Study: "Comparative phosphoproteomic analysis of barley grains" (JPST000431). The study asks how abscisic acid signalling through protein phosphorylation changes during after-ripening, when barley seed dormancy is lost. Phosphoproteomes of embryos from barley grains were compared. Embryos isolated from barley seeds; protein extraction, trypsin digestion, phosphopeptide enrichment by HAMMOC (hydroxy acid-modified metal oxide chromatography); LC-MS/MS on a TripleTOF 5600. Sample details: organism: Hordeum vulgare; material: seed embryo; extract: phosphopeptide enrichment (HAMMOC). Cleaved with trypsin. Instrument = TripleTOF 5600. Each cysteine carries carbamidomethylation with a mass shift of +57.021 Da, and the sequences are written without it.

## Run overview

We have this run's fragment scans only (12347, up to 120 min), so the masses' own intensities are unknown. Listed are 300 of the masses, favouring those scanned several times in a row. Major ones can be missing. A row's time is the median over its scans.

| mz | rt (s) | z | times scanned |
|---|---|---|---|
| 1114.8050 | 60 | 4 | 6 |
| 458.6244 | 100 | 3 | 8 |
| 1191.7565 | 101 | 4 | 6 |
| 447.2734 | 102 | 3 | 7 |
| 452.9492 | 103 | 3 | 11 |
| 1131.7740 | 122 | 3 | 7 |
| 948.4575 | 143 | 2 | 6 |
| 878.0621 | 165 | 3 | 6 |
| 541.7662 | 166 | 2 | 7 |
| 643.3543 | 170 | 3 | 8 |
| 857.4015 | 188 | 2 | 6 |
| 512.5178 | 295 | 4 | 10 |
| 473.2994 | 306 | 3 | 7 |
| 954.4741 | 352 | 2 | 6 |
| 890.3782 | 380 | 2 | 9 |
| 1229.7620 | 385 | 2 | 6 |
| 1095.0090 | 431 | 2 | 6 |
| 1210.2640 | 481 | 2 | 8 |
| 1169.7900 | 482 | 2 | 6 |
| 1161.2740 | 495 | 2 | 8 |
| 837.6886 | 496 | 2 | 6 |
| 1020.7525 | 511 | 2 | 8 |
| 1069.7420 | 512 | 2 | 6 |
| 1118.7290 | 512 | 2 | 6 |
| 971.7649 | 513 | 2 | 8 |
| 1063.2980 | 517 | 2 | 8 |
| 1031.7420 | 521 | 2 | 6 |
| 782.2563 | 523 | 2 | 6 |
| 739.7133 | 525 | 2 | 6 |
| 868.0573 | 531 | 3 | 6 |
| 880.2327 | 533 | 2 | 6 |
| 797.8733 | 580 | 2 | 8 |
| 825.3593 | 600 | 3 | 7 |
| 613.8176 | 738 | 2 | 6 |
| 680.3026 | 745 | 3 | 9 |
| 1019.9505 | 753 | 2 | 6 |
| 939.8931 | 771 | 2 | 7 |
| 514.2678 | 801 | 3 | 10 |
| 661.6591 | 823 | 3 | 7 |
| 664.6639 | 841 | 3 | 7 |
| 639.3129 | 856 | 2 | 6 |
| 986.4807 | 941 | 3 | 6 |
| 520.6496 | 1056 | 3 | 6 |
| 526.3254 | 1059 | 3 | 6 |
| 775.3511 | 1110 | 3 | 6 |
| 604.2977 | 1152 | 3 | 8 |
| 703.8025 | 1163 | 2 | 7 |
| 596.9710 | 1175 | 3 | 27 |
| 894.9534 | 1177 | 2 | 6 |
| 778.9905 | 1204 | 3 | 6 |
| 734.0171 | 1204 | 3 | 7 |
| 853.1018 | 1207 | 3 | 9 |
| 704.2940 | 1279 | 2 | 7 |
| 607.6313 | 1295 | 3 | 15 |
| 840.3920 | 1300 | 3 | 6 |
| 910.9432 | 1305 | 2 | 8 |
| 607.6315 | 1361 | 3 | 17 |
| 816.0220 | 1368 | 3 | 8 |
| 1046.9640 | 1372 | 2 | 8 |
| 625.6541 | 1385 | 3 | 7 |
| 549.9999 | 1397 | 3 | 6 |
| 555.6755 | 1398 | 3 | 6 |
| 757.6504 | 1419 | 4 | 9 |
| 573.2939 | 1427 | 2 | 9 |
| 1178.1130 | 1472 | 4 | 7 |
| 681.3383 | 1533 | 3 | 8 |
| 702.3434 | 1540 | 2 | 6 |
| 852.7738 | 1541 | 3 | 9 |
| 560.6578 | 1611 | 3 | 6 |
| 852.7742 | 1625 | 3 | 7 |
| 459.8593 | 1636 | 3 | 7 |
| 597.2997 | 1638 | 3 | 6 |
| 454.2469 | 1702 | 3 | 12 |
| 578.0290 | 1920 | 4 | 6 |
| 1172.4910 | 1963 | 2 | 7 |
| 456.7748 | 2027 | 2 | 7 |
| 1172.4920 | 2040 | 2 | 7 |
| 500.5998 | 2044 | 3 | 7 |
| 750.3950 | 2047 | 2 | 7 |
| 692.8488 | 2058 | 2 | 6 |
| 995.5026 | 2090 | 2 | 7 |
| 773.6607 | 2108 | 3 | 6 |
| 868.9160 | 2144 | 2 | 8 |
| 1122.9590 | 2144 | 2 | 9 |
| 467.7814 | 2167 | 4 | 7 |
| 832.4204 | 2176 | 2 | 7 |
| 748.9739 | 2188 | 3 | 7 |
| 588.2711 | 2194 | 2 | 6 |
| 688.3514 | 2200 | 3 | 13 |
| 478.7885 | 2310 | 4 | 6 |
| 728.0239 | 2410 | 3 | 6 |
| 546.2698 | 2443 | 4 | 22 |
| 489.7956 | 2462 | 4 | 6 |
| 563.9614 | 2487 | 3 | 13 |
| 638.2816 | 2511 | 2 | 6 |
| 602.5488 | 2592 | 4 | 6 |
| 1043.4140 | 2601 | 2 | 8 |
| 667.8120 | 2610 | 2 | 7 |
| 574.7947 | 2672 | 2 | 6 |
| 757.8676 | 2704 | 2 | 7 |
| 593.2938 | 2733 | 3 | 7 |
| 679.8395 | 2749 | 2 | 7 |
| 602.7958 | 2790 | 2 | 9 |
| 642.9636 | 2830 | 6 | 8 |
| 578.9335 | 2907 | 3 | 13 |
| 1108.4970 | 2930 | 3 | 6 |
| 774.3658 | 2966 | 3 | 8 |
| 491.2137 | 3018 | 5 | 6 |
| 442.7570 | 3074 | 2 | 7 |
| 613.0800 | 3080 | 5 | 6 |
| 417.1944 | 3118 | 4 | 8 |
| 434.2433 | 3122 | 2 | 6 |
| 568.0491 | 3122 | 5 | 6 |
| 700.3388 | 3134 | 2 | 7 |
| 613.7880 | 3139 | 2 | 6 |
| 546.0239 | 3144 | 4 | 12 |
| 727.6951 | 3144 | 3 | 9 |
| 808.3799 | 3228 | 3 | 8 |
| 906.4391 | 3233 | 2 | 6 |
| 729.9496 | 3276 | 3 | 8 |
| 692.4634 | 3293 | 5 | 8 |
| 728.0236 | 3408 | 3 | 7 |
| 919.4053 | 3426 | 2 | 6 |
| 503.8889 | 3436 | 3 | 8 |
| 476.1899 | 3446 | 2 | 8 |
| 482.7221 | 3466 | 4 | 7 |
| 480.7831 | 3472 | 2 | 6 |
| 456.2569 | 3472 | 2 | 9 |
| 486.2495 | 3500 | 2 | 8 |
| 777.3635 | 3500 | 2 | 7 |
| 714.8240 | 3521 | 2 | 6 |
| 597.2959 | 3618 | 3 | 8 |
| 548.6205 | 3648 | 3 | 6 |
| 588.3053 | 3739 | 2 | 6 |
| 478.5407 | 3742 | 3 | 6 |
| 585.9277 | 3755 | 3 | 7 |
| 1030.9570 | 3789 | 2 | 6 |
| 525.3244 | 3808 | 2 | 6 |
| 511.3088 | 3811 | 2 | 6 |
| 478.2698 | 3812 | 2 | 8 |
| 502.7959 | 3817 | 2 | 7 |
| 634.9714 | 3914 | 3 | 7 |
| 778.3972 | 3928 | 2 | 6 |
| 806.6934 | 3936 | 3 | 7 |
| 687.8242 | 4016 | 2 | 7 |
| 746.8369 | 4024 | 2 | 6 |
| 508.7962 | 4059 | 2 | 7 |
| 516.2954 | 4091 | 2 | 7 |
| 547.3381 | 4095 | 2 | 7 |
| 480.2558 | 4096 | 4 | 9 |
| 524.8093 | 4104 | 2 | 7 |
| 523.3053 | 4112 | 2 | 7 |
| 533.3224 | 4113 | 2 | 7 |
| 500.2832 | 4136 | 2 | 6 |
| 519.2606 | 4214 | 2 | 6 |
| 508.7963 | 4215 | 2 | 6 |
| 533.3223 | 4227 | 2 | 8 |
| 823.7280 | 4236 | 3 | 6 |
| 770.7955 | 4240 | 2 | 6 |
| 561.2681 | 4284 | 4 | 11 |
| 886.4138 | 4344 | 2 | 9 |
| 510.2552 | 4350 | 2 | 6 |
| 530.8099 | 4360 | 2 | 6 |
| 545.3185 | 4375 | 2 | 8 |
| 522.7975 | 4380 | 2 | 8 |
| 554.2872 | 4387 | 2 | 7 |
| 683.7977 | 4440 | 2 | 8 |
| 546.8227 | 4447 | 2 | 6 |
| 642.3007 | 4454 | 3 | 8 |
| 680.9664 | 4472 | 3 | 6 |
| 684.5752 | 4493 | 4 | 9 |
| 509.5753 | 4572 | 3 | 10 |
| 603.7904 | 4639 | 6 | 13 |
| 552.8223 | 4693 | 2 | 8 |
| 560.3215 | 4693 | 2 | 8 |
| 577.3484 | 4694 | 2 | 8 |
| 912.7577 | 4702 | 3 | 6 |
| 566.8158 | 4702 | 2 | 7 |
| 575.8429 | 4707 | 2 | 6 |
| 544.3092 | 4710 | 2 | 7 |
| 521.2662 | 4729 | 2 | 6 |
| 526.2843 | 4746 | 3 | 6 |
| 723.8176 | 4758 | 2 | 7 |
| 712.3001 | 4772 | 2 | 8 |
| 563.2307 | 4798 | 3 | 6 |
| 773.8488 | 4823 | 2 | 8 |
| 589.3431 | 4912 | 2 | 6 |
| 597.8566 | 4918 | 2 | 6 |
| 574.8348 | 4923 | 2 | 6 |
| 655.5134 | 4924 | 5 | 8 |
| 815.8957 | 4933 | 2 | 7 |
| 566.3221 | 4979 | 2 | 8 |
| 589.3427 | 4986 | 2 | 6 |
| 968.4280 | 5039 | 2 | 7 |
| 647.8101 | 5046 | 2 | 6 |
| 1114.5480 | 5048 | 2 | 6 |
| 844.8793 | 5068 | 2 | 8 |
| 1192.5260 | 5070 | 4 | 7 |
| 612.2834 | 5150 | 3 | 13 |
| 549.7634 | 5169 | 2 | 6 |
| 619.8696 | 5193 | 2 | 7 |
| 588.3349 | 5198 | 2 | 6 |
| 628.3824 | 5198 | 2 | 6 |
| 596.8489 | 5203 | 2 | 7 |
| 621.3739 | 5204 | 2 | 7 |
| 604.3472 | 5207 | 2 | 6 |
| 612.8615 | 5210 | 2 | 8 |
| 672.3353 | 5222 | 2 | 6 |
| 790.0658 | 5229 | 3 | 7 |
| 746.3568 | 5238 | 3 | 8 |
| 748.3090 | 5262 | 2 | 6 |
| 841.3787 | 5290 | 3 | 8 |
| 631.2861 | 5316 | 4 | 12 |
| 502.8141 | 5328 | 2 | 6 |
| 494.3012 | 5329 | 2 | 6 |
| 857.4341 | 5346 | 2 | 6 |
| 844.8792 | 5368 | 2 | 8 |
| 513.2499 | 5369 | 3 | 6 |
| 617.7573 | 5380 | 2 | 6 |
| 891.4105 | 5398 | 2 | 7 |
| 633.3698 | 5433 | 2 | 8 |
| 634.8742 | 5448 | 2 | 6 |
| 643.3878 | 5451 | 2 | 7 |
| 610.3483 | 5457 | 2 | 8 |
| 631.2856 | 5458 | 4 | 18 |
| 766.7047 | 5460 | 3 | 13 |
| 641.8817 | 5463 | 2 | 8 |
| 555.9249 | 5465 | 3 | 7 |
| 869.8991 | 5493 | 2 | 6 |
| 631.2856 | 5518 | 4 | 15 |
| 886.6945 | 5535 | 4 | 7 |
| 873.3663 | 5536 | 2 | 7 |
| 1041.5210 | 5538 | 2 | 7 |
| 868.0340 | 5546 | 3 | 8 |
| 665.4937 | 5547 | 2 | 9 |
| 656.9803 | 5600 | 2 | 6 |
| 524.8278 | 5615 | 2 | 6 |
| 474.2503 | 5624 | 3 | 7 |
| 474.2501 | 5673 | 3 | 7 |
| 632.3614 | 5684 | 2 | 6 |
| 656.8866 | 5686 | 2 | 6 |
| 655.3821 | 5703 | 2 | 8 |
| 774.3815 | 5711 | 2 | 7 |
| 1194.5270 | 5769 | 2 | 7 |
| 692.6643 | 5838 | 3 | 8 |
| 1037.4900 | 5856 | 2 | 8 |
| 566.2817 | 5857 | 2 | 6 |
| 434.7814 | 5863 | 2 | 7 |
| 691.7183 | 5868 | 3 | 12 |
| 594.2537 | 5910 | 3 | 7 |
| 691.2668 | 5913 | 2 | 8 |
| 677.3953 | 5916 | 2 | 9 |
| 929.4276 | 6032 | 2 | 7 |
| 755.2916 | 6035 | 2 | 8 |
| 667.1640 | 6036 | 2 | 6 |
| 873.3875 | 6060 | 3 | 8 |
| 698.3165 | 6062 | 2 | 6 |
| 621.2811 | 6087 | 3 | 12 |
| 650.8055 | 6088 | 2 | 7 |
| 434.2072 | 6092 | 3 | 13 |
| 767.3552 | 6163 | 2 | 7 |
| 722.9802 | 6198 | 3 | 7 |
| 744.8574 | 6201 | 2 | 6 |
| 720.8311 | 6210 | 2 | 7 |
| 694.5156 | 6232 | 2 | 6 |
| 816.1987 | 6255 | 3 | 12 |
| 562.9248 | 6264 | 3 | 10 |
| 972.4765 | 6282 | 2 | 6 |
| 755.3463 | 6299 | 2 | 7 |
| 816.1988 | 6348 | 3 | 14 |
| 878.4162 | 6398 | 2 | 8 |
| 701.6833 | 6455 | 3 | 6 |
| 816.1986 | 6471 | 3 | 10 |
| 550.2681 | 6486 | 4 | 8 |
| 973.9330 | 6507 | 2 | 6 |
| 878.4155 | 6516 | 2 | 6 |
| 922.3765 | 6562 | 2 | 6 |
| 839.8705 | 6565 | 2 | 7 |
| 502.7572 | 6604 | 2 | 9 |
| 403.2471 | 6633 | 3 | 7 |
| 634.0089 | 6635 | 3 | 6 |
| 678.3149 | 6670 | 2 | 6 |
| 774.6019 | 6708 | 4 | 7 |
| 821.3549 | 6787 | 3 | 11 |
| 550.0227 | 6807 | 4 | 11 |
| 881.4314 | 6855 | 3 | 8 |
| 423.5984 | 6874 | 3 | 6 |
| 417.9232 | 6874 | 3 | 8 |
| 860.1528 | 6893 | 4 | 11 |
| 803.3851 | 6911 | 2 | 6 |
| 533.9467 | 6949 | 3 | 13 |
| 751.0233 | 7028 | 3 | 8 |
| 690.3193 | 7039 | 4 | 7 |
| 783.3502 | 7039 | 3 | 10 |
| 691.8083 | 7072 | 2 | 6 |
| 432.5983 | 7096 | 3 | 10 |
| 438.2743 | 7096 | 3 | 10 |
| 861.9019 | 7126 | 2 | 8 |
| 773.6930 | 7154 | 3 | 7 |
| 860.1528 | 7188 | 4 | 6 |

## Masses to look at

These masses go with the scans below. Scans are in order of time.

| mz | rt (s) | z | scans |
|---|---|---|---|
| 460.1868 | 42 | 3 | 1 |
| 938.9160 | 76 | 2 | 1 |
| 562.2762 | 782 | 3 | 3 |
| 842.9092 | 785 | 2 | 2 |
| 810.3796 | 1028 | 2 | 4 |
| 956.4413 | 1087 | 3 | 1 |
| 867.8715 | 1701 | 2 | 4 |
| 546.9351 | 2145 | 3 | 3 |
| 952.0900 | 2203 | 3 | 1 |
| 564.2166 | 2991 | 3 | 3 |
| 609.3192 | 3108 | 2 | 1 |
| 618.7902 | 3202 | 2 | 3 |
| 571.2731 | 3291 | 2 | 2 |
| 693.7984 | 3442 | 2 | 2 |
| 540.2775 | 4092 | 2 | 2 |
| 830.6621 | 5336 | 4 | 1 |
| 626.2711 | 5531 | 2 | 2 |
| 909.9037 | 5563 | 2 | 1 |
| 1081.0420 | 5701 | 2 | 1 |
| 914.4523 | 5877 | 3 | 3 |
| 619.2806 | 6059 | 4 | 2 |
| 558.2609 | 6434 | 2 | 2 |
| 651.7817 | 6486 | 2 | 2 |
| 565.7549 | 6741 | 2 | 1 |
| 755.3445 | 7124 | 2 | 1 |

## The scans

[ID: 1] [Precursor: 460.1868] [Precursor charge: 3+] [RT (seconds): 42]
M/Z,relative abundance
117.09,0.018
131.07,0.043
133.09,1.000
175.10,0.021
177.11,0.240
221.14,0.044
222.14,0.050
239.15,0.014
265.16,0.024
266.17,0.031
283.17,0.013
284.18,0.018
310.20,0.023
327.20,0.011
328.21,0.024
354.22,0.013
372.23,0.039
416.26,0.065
Best hit: [Gln->pyro-Glu]-QKLMSLS[Phospho]EGS[Phospho]R (0.25) or [Gln->pyro-Glu]-QKLMS[Phospho]LSEGS[Phospho]R (0.20) or [Gln->pyro-Glu]-QKLMS[Phospho]LS[Phospho]EGSR (0.15) or something unlisted (0.40)
Same sequence; the site is what is uncertain.
Interpreted peaks (top candidate):
177.11	b3^2

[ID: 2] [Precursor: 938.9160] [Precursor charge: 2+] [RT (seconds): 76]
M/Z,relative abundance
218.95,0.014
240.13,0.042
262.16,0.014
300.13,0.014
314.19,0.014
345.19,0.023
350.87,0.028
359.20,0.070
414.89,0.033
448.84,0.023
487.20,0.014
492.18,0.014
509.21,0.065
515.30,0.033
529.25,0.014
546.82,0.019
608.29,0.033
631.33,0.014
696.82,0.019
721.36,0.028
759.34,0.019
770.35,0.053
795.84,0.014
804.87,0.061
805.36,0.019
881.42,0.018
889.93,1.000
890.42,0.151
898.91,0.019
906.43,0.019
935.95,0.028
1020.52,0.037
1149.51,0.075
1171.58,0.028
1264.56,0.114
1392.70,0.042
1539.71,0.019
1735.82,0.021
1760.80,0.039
Best hit: AVS[Phospho]FKDENGQIVCSSR (0.99)
Interpreted peaks:
889.93	precursor-98^2
1264.56	y11
1149.51	y10
509.21	y4
804.87	y14-98^2
770.35	y13^2
240.13	b3-98
515.30	b5-98
721.36	y6
1171.58	b11-98
696.82	y12^2
906.43	y8
759.34	b14-98^2
1539.71	y13
300.13	int. NGQ
492.18	y4-17

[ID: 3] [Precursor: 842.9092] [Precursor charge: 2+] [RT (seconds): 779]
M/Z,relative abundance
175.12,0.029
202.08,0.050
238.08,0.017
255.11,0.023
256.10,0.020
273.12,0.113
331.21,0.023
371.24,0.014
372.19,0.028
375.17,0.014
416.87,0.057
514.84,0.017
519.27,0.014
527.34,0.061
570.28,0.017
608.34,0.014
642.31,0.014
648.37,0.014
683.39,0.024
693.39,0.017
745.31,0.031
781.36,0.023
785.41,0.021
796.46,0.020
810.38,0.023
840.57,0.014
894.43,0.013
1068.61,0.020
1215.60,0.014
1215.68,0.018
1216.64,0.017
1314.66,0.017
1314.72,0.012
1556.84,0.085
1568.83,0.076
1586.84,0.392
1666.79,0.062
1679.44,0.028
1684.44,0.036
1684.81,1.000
Best hit: NSAVFSNALSS[Phospho]PVRR (0.80) or NSAVFSNALS[Phospho]SPVRR (0.15)
Same sequence; the site is what is uncertain.
Interpreted peaks (top candidate):
1684.81	precursor
273.12	b3
527.34	y4
202.08	b2
175.12	y1
372.19	b4
683.39	y6-98
255.11	b3-18
781.36	y6
256.10	b3-17
796.46	y7-98
1068.61	y10-98
1215.68	y11-98
693.39	y13-98^2
608.34	y11-98^2
1314.72	y12-98

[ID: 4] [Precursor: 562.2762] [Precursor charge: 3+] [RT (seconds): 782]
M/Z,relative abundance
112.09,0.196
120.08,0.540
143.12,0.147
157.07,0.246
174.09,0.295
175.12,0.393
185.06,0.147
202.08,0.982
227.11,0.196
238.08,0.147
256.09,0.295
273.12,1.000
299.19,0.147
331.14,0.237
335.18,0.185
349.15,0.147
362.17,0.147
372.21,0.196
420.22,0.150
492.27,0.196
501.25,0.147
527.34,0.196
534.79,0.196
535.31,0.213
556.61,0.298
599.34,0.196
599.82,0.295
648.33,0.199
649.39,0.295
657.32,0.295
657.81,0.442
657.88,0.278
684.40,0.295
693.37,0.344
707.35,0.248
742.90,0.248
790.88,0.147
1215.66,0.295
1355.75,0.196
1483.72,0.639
Best hit: NSAVFSNALSS[Phospho]PVRR (0.65) or NSAVFSNALS[Phospho]SPVRR (0.15) or NSAVFS[Phospho]NALSSPVRR (0.10)
Same sequence; the site is what is uncertain.
Interpreted peaks (top candidate):
273.12	b3
202.08	b2
1483.72	y13
120.08	F immonium
175.12	y1
1215.66	y11-98
174.09	a2
256.09	b3-17
657.32	y11^2
648.33	y11-18^2
112.09	R-17 immonium
527.34	y4
185.06	b2-17
349.15	int. FSN
501.25	b5-18

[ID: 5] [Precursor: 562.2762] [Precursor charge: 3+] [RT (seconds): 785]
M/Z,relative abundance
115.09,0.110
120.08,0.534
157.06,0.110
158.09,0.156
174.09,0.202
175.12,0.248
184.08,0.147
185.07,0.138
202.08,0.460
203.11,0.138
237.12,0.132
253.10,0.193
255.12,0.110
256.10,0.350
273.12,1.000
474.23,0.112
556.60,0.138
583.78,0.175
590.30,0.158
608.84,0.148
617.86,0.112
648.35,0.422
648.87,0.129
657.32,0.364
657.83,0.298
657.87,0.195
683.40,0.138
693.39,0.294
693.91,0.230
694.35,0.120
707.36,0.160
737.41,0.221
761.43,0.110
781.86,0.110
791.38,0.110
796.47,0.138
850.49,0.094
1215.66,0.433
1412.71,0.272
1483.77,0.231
Best hit: NSAVFSNALSS[Phospho]PVRR (0.85) or NSAVFSNALS[Phospho]SPVRR (0.10)
Same sequence; the site is what is uncertain.
Interpreted peaks (top candidate):
273.12	b3
120.08	F immonium
202.08	b2
1215.66	y11-98
657.32	y11^2
256.10	b3-17
693.39	y13-98^2
1412.71	y12
175.12	y1
1483.77	y13
174.09	a2
657.87	y12-98^2
583.78	y10^2
158.09	y1-17
556.60	precursor-17^3
683.40	y6-98
796.47	y7-98
694.35	y5
791.38	b8

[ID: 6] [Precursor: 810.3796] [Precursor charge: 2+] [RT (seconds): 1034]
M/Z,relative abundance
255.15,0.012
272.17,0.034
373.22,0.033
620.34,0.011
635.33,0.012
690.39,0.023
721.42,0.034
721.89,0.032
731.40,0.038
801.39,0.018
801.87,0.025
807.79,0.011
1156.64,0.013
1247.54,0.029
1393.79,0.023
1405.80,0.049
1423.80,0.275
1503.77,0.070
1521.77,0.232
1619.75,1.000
Best hit: ALT[Phospho]RLSS[Phospho]SSALTPR (0.40) or ALT[Phospho]RLS[Phospho]SSSALTPR (0.30) or ALT[Phospho]RLSSSS[Phospho]ALTPR (0.05) or ALT[Phospho]RLSSS[Phospho]SALTPR (0.05) or something unlisted (0.20)
Same sequence; the site is what is uncertain.
Interpreted peaks (top candidate):
1619.75	precursor
731.40	y7
272.17	y2
373.22	y3
1247.54	b11
801.87	precursor-17^2
801.39	precursor-18^2
1156.64	y11-98
255.15	y2-17
635.33	b5

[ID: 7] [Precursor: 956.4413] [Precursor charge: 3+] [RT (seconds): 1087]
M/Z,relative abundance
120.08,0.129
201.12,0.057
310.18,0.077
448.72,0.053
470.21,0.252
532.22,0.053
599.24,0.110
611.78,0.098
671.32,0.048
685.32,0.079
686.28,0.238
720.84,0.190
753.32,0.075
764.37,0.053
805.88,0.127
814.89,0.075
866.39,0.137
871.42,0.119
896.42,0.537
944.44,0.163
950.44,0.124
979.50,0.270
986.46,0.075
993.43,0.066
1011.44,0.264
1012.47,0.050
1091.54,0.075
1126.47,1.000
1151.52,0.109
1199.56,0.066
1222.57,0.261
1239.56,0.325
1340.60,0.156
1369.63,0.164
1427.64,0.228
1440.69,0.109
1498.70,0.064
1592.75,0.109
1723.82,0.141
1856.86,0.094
Best hit: DINDASHLIGDAFASTLDDPLSECYK (0.99)
Interpreted peaks:
1126.47	y9
896.42	y7
1239.56	y10
979.50	b9
1011.44	y8
1222.57	b12
470.21	y3
686.28	y5
1427.64	y12
720.84	b14^2
1369.63	b13
1340.60	y11
1723.82	b17-18
866.39	b8
120.08	F immonium
805.88	b16-18^2
950.44	precursor-18^3
871.42	b17^2
599.24	y4
1440.69	b14
1151.52	b11
611.78	y10-17^2
1856.86	b18
685.32	b13^2
310.18	y2
986.46	b19^2
753.32	b7
814.89	b16^2
1091.54	b21^2
993.43	y8-18
1199.56	b23^2
1498.70	y13
201.12	a2
764.37	b15^2
448.72	y7^2

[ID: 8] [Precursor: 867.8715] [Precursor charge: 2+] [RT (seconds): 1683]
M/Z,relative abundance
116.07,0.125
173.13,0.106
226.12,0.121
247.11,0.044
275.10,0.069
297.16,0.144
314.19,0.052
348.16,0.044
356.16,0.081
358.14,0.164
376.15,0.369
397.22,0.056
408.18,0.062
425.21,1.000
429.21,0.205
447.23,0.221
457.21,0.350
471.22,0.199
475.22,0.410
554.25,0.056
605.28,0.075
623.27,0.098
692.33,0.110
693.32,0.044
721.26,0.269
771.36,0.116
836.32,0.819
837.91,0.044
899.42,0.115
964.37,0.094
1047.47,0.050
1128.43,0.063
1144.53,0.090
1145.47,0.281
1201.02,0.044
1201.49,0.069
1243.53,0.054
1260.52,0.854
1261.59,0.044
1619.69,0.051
Best hit: [Gln->pyro-Glu]-QYTVPQAQPST[Phospho]PSGNP (0.80) or [Gln->pyro-Glu]-QYTVPQAQPS[Phospho]TPSGNP (0.05)
Same sequence; the site is what is uncertain.
Interpreted peaks (top candidate):
425.21	int. PQAQ
1260.52	y12
836.32	y8
475.22	b4
376.15	b3
457.21	b4-18
1145.47	y11-18
721.26	y7-18
447.23	a4
471.22	y5
358.14	b3-18
116.07	y1
226.12	int. PQ
771.36	b7
899.42	b8
964.37	y9
356.16	y4-18
275.10	b2
554.25	b5-18
1619.69	b15
247.11	a2
348.16	a3

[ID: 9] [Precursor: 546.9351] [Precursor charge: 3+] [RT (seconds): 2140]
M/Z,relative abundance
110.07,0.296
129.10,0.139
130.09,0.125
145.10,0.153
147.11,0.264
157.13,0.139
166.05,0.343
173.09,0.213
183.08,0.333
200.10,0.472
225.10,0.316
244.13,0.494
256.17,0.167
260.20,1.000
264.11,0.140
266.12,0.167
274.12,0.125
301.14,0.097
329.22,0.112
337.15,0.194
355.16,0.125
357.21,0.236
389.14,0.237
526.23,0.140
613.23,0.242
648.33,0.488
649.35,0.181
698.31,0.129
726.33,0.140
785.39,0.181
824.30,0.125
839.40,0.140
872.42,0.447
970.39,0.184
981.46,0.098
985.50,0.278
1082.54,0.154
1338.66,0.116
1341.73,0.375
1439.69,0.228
Best hit: AQTAALISHGS[Phospho]FDLK (0.99)
Interpreted peaks:
260.20	y2
648.33	y6-98
200.10	b2
872.42	y8-98
1341.73	y13-98
183.08	b2-17
225.10	int. SH
110.07	H immonium
985.50	y9-98
147.11	y1
357.21	y3-18
1439.69	y13
173.09	int. TA
970.39	y8
785.39	y7-98
256.17	int. AAL
145.10	int. TA-28
129.10	y1-18
130.09	y1-17
355.16	b4-17
1338.66	y12

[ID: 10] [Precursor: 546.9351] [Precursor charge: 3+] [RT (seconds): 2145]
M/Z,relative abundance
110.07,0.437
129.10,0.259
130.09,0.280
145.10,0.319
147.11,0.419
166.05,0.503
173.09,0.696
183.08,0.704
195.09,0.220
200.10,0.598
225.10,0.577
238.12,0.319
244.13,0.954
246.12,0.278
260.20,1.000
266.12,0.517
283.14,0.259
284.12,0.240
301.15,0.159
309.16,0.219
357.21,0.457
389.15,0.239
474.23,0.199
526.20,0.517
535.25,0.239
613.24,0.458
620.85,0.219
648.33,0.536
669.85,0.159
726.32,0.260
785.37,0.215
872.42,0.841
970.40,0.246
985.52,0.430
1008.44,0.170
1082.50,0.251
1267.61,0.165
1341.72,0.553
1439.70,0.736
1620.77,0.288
Same precursor as scan 9 and at about the same time. The peaks in common include that scan's b2, y1, y2, y8 and y13.
Best hit: AQTAALISHGS[Phospho]FDLK (0.98)
Interpreted peaks:
260.20	y2
244.13	int. TAA
872.42	y8-98
1439.70	y13
183.08	b2-17
173.09	int. TA
200.10	b2
1341.72	y13-98
648.33	y6-98
357.21	y3-18
110.07	H immonium
985.52	y9-98
147.11	y1
145.10	int. TA-28
130.09	y1-17
129.10	y1-18
283.14	b3-18
970.40	y8
284.12	b3-17
195.09	int. HG
620.85	y12-98^2
1267.61	y11
301.15	b3

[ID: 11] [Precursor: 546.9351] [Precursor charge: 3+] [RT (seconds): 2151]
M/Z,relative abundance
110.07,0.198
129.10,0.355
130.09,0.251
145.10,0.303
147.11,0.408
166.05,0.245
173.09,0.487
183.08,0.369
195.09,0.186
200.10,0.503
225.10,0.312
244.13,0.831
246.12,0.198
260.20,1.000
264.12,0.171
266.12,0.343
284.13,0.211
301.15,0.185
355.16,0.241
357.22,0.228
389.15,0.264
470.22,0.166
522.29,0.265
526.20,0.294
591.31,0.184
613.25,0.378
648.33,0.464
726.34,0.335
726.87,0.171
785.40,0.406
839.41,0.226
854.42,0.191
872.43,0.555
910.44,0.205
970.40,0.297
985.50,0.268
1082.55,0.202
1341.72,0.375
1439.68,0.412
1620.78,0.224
The same precursor as scan 9 and at about the same time. Shared peaks include that scan's b2, y1, y2, y8 and y13.
Best hit: AQTAALISHGS[Phospho]FDLK (0.99)
Interpreted peaks:
260.20	y2
244.13	int. TAA
872.43	y8-98
200.10	b2
173.09	int. TA
648.33	y6-98
1439.68	y13
147.11	y1
785.40	y7-98
1341.72	y13-98
183.08	b2-17
225.10	int. SH
970.40	y8
985.50	y9-98
522.29	y4
130.09	y1-17
355.16	b4-17
357.22	y3-18
284.13	b3-17
110.07	H immonium
195.09	int. HG
301.15	b3
591.31	y5-98

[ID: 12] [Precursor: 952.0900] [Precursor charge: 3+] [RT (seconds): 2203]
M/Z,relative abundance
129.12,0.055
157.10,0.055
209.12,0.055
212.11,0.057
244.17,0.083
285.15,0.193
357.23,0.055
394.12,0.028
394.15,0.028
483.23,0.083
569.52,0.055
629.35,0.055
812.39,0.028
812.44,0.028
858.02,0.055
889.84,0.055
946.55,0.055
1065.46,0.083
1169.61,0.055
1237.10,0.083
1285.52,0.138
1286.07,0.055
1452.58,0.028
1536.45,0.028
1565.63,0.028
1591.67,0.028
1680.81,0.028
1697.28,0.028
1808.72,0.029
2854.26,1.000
Best hit: VGQPDEVSFSGASHS[Phospho]PNVYSQEDLPK (0.25) or VGQPDEVSFSGASHSPNVYS[Phospho]QEDLPK (0.10) or VGQPDEVSFSGAS[Phospho]HSPNVYSQEDLPK (0.10) or VGQPDEVSFS[Phospho]GASHSPNVYSQEDLPK (0.05) or something unlisted (0.50)
Same sequence; the site is what is uncertain.
Interpreted peaks (top candidate):
2854.26	precursor
285.15	b3
244.17	y2
1065.46	y19^2
157.10	b2
812.39	b8
1565.63	b15

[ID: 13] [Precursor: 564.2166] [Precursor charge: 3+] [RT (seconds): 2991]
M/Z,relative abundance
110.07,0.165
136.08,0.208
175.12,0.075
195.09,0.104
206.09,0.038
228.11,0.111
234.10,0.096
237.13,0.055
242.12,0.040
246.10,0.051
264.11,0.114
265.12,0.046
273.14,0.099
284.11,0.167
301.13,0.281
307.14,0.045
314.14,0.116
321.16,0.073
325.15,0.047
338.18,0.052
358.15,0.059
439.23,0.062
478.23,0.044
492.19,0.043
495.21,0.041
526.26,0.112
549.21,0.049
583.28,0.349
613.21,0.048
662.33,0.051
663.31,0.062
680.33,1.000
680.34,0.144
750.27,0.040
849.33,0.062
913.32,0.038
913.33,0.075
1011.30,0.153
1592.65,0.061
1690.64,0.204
Best hit: YHGHS[Phospho]M[Oxidation]SDPGSTYR (0.60) or YHGHSM[Oxidation]S[Phospho]DPGSTYR (0.35)
Same sequence; the site is what is uncertain.
Interpreted peaks (top candidate):
680.33	y6
583.28	y5
301.13	b2
136.08	Y immonium
1690.64	precursor
110.07	H immonium
1011.30	b8
526.26	y4
195.09	int. HG
273.14	a2
175.12	y1
321.16	y2-17
439.23	y3
663.31	y6-17
358.15	b3
338.18	y2
662.33	y6-18
265.12	int. TY
495.21	b4
242.12	int. PGS
913.32	b8-98

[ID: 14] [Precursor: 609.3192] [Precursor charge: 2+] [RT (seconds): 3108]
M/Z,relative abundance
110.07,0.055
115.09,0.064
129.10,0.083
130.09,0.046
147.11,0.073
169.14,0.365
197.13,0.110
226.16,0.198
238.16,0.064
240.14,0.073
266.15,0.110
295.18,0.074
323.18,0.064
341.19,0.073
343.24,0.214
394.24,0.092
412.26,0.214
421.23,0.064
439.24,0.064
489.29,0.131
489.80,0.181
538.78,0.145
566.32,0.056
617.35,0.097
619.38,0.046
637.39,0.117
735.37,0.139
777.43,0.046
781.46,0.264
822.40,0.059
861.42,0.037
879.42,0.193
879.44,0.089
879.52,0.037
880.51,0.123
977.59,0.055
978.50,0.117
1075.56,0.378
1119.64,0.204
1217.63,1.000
Best hit: AAPVGSPKS[Phospho]PVK (0.99)
Interpreted peaks:
1217.63	precursor
1075.56	y10
781.46	y8-98
412.26	y4-98
343.24	y3
735.37	y6
489.29	y10-98^2
880.51	y9-98
978.50	y9
637.39	y6-98
879.44	y8
147.11	y1
341.19	int. PVGS
115.09	a2
822.40	y7
977.59	y10-98
130.09	y1-17
777.43	b9-98
861.42	y8-18

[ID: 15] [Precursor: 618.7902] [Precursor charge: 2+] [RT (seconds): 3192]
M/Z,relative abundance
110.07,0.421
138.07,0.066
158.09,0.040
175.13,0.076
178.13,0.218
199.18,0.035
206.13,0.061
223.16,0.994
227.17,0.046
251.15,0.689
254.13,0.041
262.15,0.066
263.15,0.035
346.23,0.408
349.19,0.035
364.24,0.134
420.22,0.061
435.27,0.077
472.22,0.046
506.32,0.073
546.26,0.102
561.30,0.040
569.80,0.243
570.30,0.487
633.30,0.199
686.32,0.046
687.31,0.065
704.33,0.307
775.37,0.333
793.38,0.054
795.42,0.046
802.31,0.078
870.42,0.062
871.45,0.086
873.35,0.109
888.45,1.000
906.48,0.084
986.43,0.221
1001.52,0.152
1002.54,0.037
Best hit: HILAASGS[Phospho]ASSR (0.70) or HILAAS[Phospho]GSASSR (0.15) or HILAASGSAS[Phospho]SR (0.10)
Same sequence; the site is what is uncertain.
Interpreted peaks (top candidate):
888.45	y10-98
223.16	a2
251.15	b2
110.07	H immonium
346.23	b3-18
775.37	y9-98
704.33	y8-98
569.80	precursor-98^2
986.43	y10
633.30	y7-98
364.24	b3
873.35	y9
546.26	y6-98
802.31	y8
435.27	b4
262.15	y2
420.22	y4
227.17	int. IL
158.09	y1-17
349.19	y3

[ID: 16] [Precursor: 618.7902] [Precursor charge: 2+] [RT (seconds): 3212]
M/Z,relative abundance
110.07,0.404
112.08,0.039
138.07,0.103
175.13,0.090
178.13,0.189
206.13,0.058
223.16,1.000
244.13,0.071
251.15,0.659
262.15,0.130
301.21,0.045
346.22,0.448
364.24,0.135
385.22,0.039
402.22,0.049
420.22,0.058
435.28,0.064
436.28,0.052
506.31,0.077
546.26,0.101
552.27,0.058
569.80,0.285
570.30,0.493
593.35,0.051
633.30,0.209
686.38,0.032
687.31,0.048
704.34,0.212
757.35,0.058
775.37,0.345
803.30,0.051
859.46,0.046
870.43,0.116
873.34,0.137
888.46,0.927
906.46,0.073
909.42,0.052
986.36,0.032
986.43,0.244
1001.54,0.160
Best hit: HILAASGSAS[Phospho]SR (0.50) or HILAASGS[Phospho]ASSR (0.45)
Same sequence; the site is what is uncertain.
Interpreted peaks (top candidate):
223.16	a2
888.46	y10-98
251.15	b2
346.22	b3-18
110.07	H immonium
775.37	y9-98
569.80	precursor-98^2
986.43	y10
704.34	y8-98
633.30	y7-98
1001.54	y11-98
873.34	y9
364.24	b3
262.15	y2
546.26	y6-98
506.31	b5
435.28	b4
593.35	b6
402.22	y4-98

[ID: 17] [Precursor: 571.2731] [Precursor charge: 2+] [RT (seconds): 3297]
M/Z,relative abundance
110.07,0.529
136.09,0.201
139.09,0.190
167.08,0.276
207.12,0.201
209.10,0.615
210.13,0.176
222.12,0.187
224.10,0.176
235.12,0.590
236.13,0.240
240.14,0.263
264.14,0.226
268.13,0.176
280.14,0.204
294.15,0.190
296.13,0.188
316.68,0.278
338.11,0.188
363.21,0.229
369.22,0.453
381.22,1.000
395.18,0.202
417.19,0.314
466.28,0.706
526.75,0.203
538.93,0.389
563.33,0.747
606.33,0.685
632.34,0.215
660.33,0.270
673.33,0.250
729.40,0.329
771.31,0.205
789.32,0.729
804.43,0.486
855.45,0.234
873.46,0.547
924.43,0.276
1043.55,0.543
Best hit: GLS[Phospho]PTPQPHK (0.90)
Interpreted peaks:
381.22	y3
606.33	y5
873.46	y8-98
110.07	H immonium
804.43	y7
240.14	b3-98
363.21	y3-18
338.11	b3

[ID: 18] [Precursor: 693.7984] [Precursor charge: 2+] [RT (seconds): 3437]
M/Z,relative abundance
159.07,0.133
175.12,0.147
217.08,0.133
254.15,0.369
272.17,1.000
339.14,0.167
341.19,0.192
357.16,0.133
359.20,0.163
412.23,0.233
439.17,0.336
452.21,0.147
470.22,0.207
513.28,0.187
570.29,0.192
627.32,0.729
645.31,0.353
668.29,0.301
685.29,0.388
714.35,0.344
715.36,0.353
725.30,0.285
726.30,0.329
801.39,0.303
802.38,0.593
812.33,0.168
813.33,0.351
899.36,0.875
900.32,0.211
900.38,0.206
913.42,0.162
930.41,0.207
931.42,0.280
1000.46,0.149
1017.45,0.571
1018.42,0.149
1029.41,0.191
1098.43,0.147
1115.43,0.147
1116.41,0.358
Best hit: GTLSESSGGTAS[Phospho]PR (0.99)
Interpreted peaks:
272.17	y2
899.36	y9
627.32	y7-98
1017.45	b12-98
685.29	precursor-17^2
254.15	b3-18
714.35	y8-98
439.17	y3
801.39	y9-98
668.29	y6
725.30	y7
412.23	y4-98
470.22	b5-18
930.41	b11-18
570.29	y6-98
341.19	b4-18
513.28	y5-98
812.33	y8
359.20	b4
175.12	y1
1098.43	y11-17
1115.43	b12
159.07	b2
217.08	int. SE

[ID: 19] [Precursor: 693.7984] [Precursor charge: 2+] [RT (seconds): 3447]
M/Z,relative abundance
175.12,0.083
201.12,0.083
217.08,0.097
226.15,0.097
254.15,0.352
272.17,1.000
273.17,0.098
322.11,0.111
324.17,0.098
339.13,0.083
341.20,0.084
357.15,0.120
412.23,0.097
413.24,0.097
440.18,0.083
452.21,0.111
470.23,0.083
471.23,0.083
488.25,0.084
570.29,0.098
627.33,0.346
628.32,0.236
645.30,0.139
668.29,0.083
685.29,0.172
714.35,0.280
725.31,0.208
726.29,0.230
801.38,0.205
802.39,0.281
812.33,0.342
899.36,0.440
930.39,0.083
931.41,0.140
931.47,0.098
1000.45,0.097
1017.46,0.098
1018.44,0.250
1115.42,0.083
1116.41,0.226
The same precursor as scan 18 and at about the same time. Shared peaks include scan 18's b12, y2, y7, y8 and y9.
Best hit: GTLSESSGGTAS[Phospho]PR (0.90)
Interpreted peaks:
272.17	y2
899.36	y9
254.15	b3-18
812.33	y8
714.35	y8-98
725.31	y7
801.38	y9-98
685.29	precursor-17^2
570.29	y6-98
1017.46	b12-98
412.23	y4-98
470.23	b5-18
1115.42	b12

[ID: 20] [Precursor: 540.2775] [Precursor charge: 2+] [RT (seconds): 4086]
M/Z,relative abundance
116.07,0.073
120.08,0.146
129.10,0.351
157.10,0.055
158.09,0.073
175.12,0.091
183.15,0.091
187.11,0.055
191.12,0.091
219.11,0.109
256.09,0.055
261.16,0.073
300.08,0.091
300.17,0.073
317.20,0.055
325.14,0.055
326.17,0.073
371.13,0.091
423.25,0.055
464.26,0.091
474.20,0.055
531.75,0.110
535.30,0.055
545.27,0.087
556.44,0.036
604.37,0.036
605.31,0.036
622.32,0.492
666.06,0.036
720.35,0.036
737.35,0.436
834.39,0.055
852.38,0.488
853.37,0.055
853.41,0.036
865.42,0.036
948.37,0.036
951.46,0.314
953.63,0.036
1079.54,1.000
Best hit: KVDDSAFAAR (0.99)
Interpreted peaks:
1079.54	precursor
622.32	y6
852.38	y8
737.35	y7
951.46	y9
120.08	F immonium
219.11	int. AF
175.12	y1
191.12	int. AF-28
464.26	y4
158.09	y1-17
326.17	b3-17
535.30	y5
834.39	b8
605.31	y6-17

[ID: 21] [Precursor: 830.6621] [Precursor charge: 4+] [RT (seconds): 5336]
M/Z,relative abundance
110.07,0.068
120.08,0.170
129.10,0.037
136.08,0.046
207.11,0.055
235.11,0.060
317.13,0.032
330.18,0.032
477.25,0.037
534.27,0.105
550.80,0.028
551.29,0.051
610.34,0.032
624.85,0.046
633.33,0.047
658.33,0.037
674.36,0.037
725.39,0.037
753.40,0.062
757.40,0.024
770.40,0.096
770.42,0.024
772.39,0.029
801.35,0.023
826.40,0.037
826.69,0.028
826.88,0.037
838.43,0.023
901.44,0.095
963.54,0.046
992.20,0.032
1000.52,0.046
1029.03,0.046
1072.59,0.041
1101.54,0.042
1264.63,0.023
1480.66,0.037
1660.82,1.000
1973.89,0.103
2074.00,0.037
Best hit: FSIGGKPIYHFVGTSTFSEYTVMHVGCVAK (0.90)
Interpreted peaks:
120.08	F immonium
534.27	y5
1973.89	y18
770.40	y7
901.44	y8
110.07	H immonium
235.11	b2
207.11	a2
551.29	y10^2
633.33	y6
963.54	b9
1000.52	y9
136.08	Y immonium
1101.54	y10
658.33	int. PIYHF
477.25	y4
826.40	precursor-17^4
317.13	int. VGC
330.18	b3-18
550.80	b10^2
1264.63	y11
838.43	b16-17^2

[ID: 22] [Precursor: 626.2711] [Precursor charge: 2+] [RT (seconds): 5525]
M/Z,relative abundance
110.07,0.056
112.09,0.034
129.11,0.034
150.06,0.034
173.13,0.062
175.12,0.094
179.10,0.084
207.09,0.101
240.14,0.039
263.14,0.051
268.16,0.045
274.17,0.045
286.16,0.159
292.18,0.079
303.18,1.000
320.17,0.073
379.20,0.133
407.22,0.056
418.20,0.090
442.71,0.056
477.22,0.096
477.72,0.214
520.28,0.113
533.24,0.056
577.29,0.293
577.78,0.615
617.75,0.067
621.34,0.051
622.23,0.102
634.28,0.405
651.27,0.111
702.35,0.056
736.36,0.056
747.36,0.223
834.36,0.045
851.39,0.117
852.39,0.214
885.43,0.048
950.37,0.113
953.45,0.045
Best hit: SLS[Phospho]HLTDDQR (0.95)
Interpreted peaks:
303.18	y2
634.28	y5
577.29	precursor-98^2
747.36	y6
851.39	b8-98
520.28	b5-98
477.22	y8-98^2
175.12	y1
418.20	y3
617.75	precursor-17^2
173.13	a2
533.24	y4
442.71	y7^2
110.07	H immonium
736.36	b7-98
621.34	b6-98
953.45	y8-98
112.09	R-17 immonium
129.11	R immonium

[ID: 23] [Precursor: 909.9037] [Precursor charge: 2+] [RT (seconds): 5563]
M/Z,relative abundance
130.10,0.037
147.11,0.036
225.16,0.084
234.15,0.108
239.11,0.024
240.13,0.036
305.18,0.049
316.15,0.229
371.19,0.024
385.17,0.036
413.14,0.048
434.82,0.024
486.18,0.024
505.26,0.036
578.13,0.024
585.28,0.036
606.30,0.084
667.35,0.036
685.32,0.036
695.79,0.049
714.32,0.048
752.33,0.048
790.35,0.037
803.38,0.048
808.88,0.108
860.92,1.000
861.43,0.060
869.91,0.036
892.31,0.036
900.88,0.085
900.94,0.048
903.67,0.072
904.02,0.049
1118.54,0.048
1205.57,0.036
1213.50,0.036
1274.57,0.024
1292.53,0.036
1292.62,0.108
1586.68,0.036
Best hit: SDLISSEAKS[Phospho]DTAEASK (0.90) or SDLISS[Phospho]EAKSDTAEASK (0.05)
Same sequence; the site is what is uncertain.
Interpreted peaks (top candidate):
860.92	precursor-98^2
316.15	b3
234.15	y2
808.88	y15^2
1292.62	y13-98
900.88	precursor-18^2
606.30	y6
305.18	y3
695.79	y13^2
714.32	b7-18
752.33	y14^2
803.38	b8
1118.54	y11-98
790.35	y8-98
505.26	y5
585.28	b6-18
1205.57	y12-98
1213.50	b11

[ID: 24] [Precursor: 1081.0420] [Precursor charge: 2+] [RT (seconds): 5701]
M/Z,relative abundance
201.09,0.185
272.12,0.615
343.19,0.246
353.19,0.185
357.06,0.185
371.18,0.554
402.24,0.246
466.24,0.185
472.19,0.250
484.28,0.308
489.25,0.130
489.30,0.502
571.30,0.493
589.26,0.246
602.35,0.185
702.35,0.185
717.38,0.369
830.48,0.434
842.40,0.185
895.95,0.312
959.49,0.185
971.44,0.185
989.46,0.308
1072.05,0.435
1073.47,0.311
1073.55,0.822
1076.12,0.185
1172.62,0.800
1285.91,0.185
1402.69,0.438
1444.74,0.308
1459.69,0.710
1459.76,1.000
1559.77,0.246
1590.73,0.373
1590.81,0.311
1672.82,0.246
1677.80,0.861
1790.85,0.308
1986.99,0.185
Best hit: EAAVISMGTEVNELDLSNIR (0.99)
Interpreted peaks:
1459.76	y13
1677.80	y15
1073.55	y9
1172.62	y10
272.12	b3
571.30	b6
1402.69	y12
1072.05	precursor-18^2
830.48	y7
717.38	y6
895.95	y16^2
1590.81	y14
989.46	b10
484.28	b5
1672.82	b16
402.24	y3
201.09	b2
353.19	b4-18
702.35	b7
842.40	b9-18
971.44	b10-18
1986.99	b19

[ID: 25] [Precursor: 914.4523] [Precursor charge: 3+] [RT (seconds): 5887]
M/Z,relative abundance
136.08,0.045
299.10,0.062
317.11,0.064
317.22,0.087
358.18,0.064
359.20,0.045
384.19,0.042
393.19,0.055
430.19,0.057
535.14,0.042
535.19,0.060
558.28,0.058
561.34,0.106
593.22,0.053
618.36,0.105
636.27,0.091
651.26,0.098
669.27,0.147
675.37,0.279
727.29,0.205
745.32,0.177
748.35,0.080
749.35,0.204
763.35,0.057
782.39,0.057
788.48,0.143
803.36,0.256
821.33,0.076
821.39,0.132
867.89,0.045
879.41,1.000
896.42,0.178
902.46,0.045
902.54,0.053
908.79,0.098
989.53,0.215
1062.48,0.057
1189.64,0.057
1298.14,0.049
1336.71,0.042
Best hit: DNSLKPQDYEGGTFTVSNLGGPFGIK (0.90)
Interpreted peaks:
675.37	y7
989.53	y10
788.48	y8
561.34	y5
618.36	y6
908.79	precursor-17^3
317.22	y3
317.11	b3
299.10	b3-18
558.28	b5
1189.64	y12
430.19	b4
1062.48	b20^2
1298.14	b25^2
136.08	Y immonium
867.89	b16-18^2
1336.71	y13

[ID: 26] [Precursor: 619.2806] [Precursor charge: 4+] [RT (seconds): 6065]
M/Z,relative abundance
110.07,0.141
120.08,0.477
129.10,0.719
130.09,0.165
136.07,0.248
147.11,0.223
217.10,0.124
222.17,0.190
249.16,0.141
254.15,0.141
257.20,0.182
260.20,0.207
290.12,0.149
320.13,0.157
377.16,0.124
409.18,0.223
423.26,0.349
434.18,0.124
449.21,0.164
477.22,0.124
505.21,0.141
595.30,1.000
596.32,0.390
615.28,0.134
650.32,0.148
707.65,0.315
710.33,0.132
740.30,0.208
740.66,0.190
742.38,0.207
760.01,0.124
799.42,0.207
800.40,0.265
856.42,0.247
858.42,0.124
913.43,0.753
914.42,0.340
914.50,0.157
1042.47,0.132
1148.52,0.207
Best hit: KKPSGGS[Phospho]HGGKDESEGGGFGDYLK (0.40) or KKPS[Phospho]GGSHGGKDESEGGGFGDYLK (0.35) or KKPSGGSHGGKDES[Phospho]EGGGFGDYLK (0.15)
Same sequence; the site is what is uncertain.
Interpreted peaks (top candidate):
595.30	y5
913.43	y9
129.10	b2^2
120.08	F immonium
423.26	y3
136.07	Y immonium
856.42	y8
147.11	y1
260.20	y2
742.38	y6
257.20	b2
130.09	y1-17
449.21	b13^3
320.13	int. FGD
110.07	H immonium
1042.47	y10

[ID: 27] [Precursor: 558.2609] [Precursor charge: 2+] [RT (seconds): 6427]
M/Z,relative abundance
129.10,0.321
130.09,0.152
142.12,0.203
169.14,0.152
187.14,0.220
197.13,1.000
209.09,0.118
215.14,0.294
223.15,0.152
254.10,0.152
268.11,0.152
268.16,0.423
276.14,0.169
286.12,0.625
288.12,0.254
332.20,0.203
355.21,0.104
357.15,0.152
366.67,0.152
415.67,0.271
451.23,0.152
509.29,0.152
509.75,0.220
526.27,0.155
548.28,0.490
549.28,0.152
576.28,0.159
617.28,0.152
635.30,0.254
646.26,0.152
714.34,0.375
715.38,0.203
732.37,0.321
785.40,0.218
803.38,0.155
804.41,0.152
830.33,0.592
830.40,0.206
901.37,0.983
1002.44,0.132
Best hit: LTAPSS[Phospho]FANK (0.85) or LTAPS[Phospho]SFANK (0.10)
Same sequence; the site is what is uncertain.
Interpreted peaks (top candidate):
197.13	b2-18
901.37	y8
548.28	y5-98
268.16	b3-18
732.37	y7-98
215.14	b2
187.14	a2
332.20	y3
130.09	y1-17
646.26	y5
1002.44	y9

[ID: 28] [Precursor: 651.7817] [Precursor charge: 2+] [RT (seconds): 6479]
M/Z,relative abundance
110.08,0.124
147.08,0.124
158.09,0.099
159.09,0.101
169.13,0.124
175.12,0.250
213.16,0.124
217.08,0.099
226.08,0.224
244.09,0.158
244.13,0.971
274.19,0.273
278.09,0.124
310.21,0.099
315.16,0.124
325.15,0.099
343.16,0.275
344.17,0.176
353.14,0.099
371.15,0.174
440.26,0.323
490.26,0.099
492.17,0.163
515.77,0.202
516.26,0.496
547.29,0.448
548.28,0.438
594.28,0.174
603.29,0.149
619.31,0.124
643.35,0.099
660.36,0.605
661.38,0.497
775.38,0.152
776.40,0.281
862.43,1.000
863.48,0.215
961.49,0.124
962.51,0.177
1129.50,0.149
Best hit: SSS[Phospho]VSDLGSEVR (0.60) or S[Phospho]SSVSDLGSEVR (0.20) or SS[Phospho]SVSDLGSEVR (0.20)
Same sequence; the site is what is uncertain.
Interpreted peaks (top candidate):
862.43	y8
660.36	y6
547.29	y5
343.16	b4-98
274.19	y2
175.12	y1
515.77	y10-98^2
244.09	b3-98
775.38	y7
961.49	y9
158.09	y1-17
490.26	y4

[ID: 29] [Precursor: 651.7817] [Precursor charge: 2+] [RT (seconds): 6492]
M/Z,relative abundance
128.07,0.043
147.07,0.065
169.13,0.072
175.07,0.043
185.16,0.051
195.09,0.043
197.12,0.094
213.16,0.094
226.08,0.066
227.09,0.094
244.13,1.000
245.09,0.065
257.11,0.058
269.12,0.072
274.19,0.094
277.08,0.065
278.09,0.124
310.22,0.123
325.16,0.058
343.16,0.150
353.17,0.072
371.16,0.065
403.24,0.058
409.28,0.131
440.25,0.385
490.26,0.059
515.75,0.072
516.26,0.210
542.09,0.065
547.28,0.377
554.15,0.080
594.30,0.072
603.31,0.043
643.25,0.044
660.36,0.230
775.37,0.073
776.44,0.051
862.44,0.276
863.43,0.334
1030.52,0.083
Best hit: SSS[Phospho]VSDLGSEVR (0.90)
Interpreted peaks:
547.28	y5
862.44	y8
660.36	y6
343.16	b4-98
274.19	y2
1030.52	y10-98
775.37	y7
515.75	y10-98^2
147.07	a2
490.26	y4
175.07	b2

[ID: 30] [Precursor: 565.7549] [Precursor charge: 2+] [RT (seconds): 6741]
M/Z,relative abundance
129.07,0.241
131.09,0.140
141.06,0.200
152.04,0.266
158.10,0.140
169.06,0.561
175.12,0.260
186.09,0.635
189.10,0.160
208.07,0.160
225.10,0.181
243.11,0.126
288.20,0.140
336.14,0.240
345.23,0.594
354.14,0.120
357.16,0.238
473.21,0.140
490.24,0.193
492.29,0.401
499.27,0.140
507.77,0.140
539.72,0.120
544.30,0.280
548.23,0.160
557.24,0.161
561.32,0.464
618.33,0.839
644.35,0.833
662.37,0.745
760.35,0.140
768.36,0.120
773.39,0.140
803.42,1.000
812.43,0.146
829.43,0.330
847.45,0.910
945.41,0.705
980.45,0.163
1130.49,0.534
Best hit: GQGQTS[Phospho]FGLR (0.95)
Interpreted peaks:
847.45	y8-98
662.37	y6-98
945.41	y8
186.09	b2
345.23	y3
169.06	b2-17
561.32	y5-98
492.29	y4
175.12	y1
557.24	precursor-17^2
288.20	y2
473.21	y8^2
760.35	y6
243.11	b3
354.14	b4-17

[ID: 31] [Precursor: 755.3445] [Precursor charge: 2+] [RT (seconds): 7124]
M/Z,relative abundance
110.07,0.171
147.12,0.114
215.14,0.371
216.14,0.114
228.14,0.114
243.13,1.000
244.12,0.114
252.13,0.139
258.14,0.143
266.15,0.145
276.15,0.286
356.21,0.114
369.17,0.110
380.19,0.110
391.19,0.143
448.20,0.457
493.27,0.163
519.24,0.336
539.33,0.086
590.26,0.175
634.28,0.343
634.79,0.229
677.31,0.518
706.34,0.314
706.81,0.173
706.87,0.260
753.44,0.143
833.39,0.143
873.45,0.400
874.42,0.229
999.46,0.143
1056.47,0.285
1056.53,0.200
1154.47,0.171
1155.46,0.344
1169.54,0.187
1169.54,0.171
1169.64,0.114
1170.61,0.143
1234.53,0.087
Best hit: IEIGGS[Phospho]PVSAAGDEK (0.99)
Interpreted peaks:
243.13	b2
677.31	y7
448.20	y4
215.14	a2
634.28	y13^2
519.24	y5
1154.47	y12
258.14	y2-18
999.46	y11-98
356.21	b3
1234.53	b13

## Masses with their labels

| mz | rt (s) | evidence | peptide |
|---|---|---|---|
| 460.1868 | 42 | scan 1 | [Gln->pyro-Glu]-QKLMSLS[Phospho]EGS[Phospho]R (only a guess) |
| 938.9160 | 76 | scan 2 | AVS[Phospho]FKDENGQIVCSSR |
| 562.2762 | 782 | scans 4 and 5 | NSAVFSNALSS[Phospho]PVRR (site uncertain) |
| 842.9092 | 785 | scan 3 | NSAVFSNALSS[Phospho]PVRR (site uncertain) |
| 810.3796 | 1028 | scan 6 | ALT[Phospho]RLSS[Phospho]SSALTPR (site uncertain) |
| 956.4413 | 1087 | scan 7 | DINDASHLIGDAFASTLDDPLSECYK |
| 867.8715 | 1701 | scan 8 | [Gln->pyro-Glu]-QYTVPQAQPST[Phospho]PSGNP (site uncertain) |
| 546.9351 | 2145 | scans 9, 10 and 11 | AQTAALISHGS[Phospho]FDLK |
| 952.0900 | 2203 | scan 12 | VGQPDEVSFSGASHS[Phospho]PNVYSQEDLPK (only a guess) |
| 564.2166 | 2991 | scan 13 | YHGHS[Phospho]M[Oxidation]SDPGSTYR (site uncertain) |
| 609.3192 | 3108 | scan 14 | AAPVGSPKS[Phospho]PVK |
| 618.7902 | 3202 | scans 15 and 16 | HILAASGS[Phospho]ASSR (site uncertain) |
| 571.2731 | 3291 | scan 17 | GLS[Phospho]PTPQPHK |
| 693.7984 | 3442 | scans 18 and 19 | GTLSESSGGTAS[Phospho]PR |
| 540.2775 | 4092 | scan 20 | KVDDSAFAAR |
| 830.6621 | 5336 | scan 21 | FSIGGKPIYHFVGTSTFSEYTVMHVGCVAK |
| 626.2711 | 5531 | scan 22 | SLS[Phospho]HLTDDQR |
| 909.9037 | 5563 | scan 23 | SDLISSEAKS[Phospho]DTAEASK (site uncertain) |
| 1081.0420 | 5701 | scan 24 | EAAVISMGTEVNELDLSNIR |
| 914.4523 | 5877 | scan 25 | DNSLKPQDYEGGTFTVSNLGGPFGIK |
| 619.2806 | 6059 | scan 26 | KKPSGGS[Phospho]HGGKDESEGGGFGDYLK (site uncertain) |
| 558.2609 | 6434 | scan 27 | LTAPSS[Phospho]FANK (site uncertain) |
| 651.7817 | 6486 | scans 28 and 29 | SSS[Phospho]VSDLGSEVR |
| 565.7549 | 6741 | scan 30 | GQGQTS[Phospho]FGLR |
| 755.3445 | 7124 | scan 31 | IEIGGS[Phospho]PVSAAGDEK |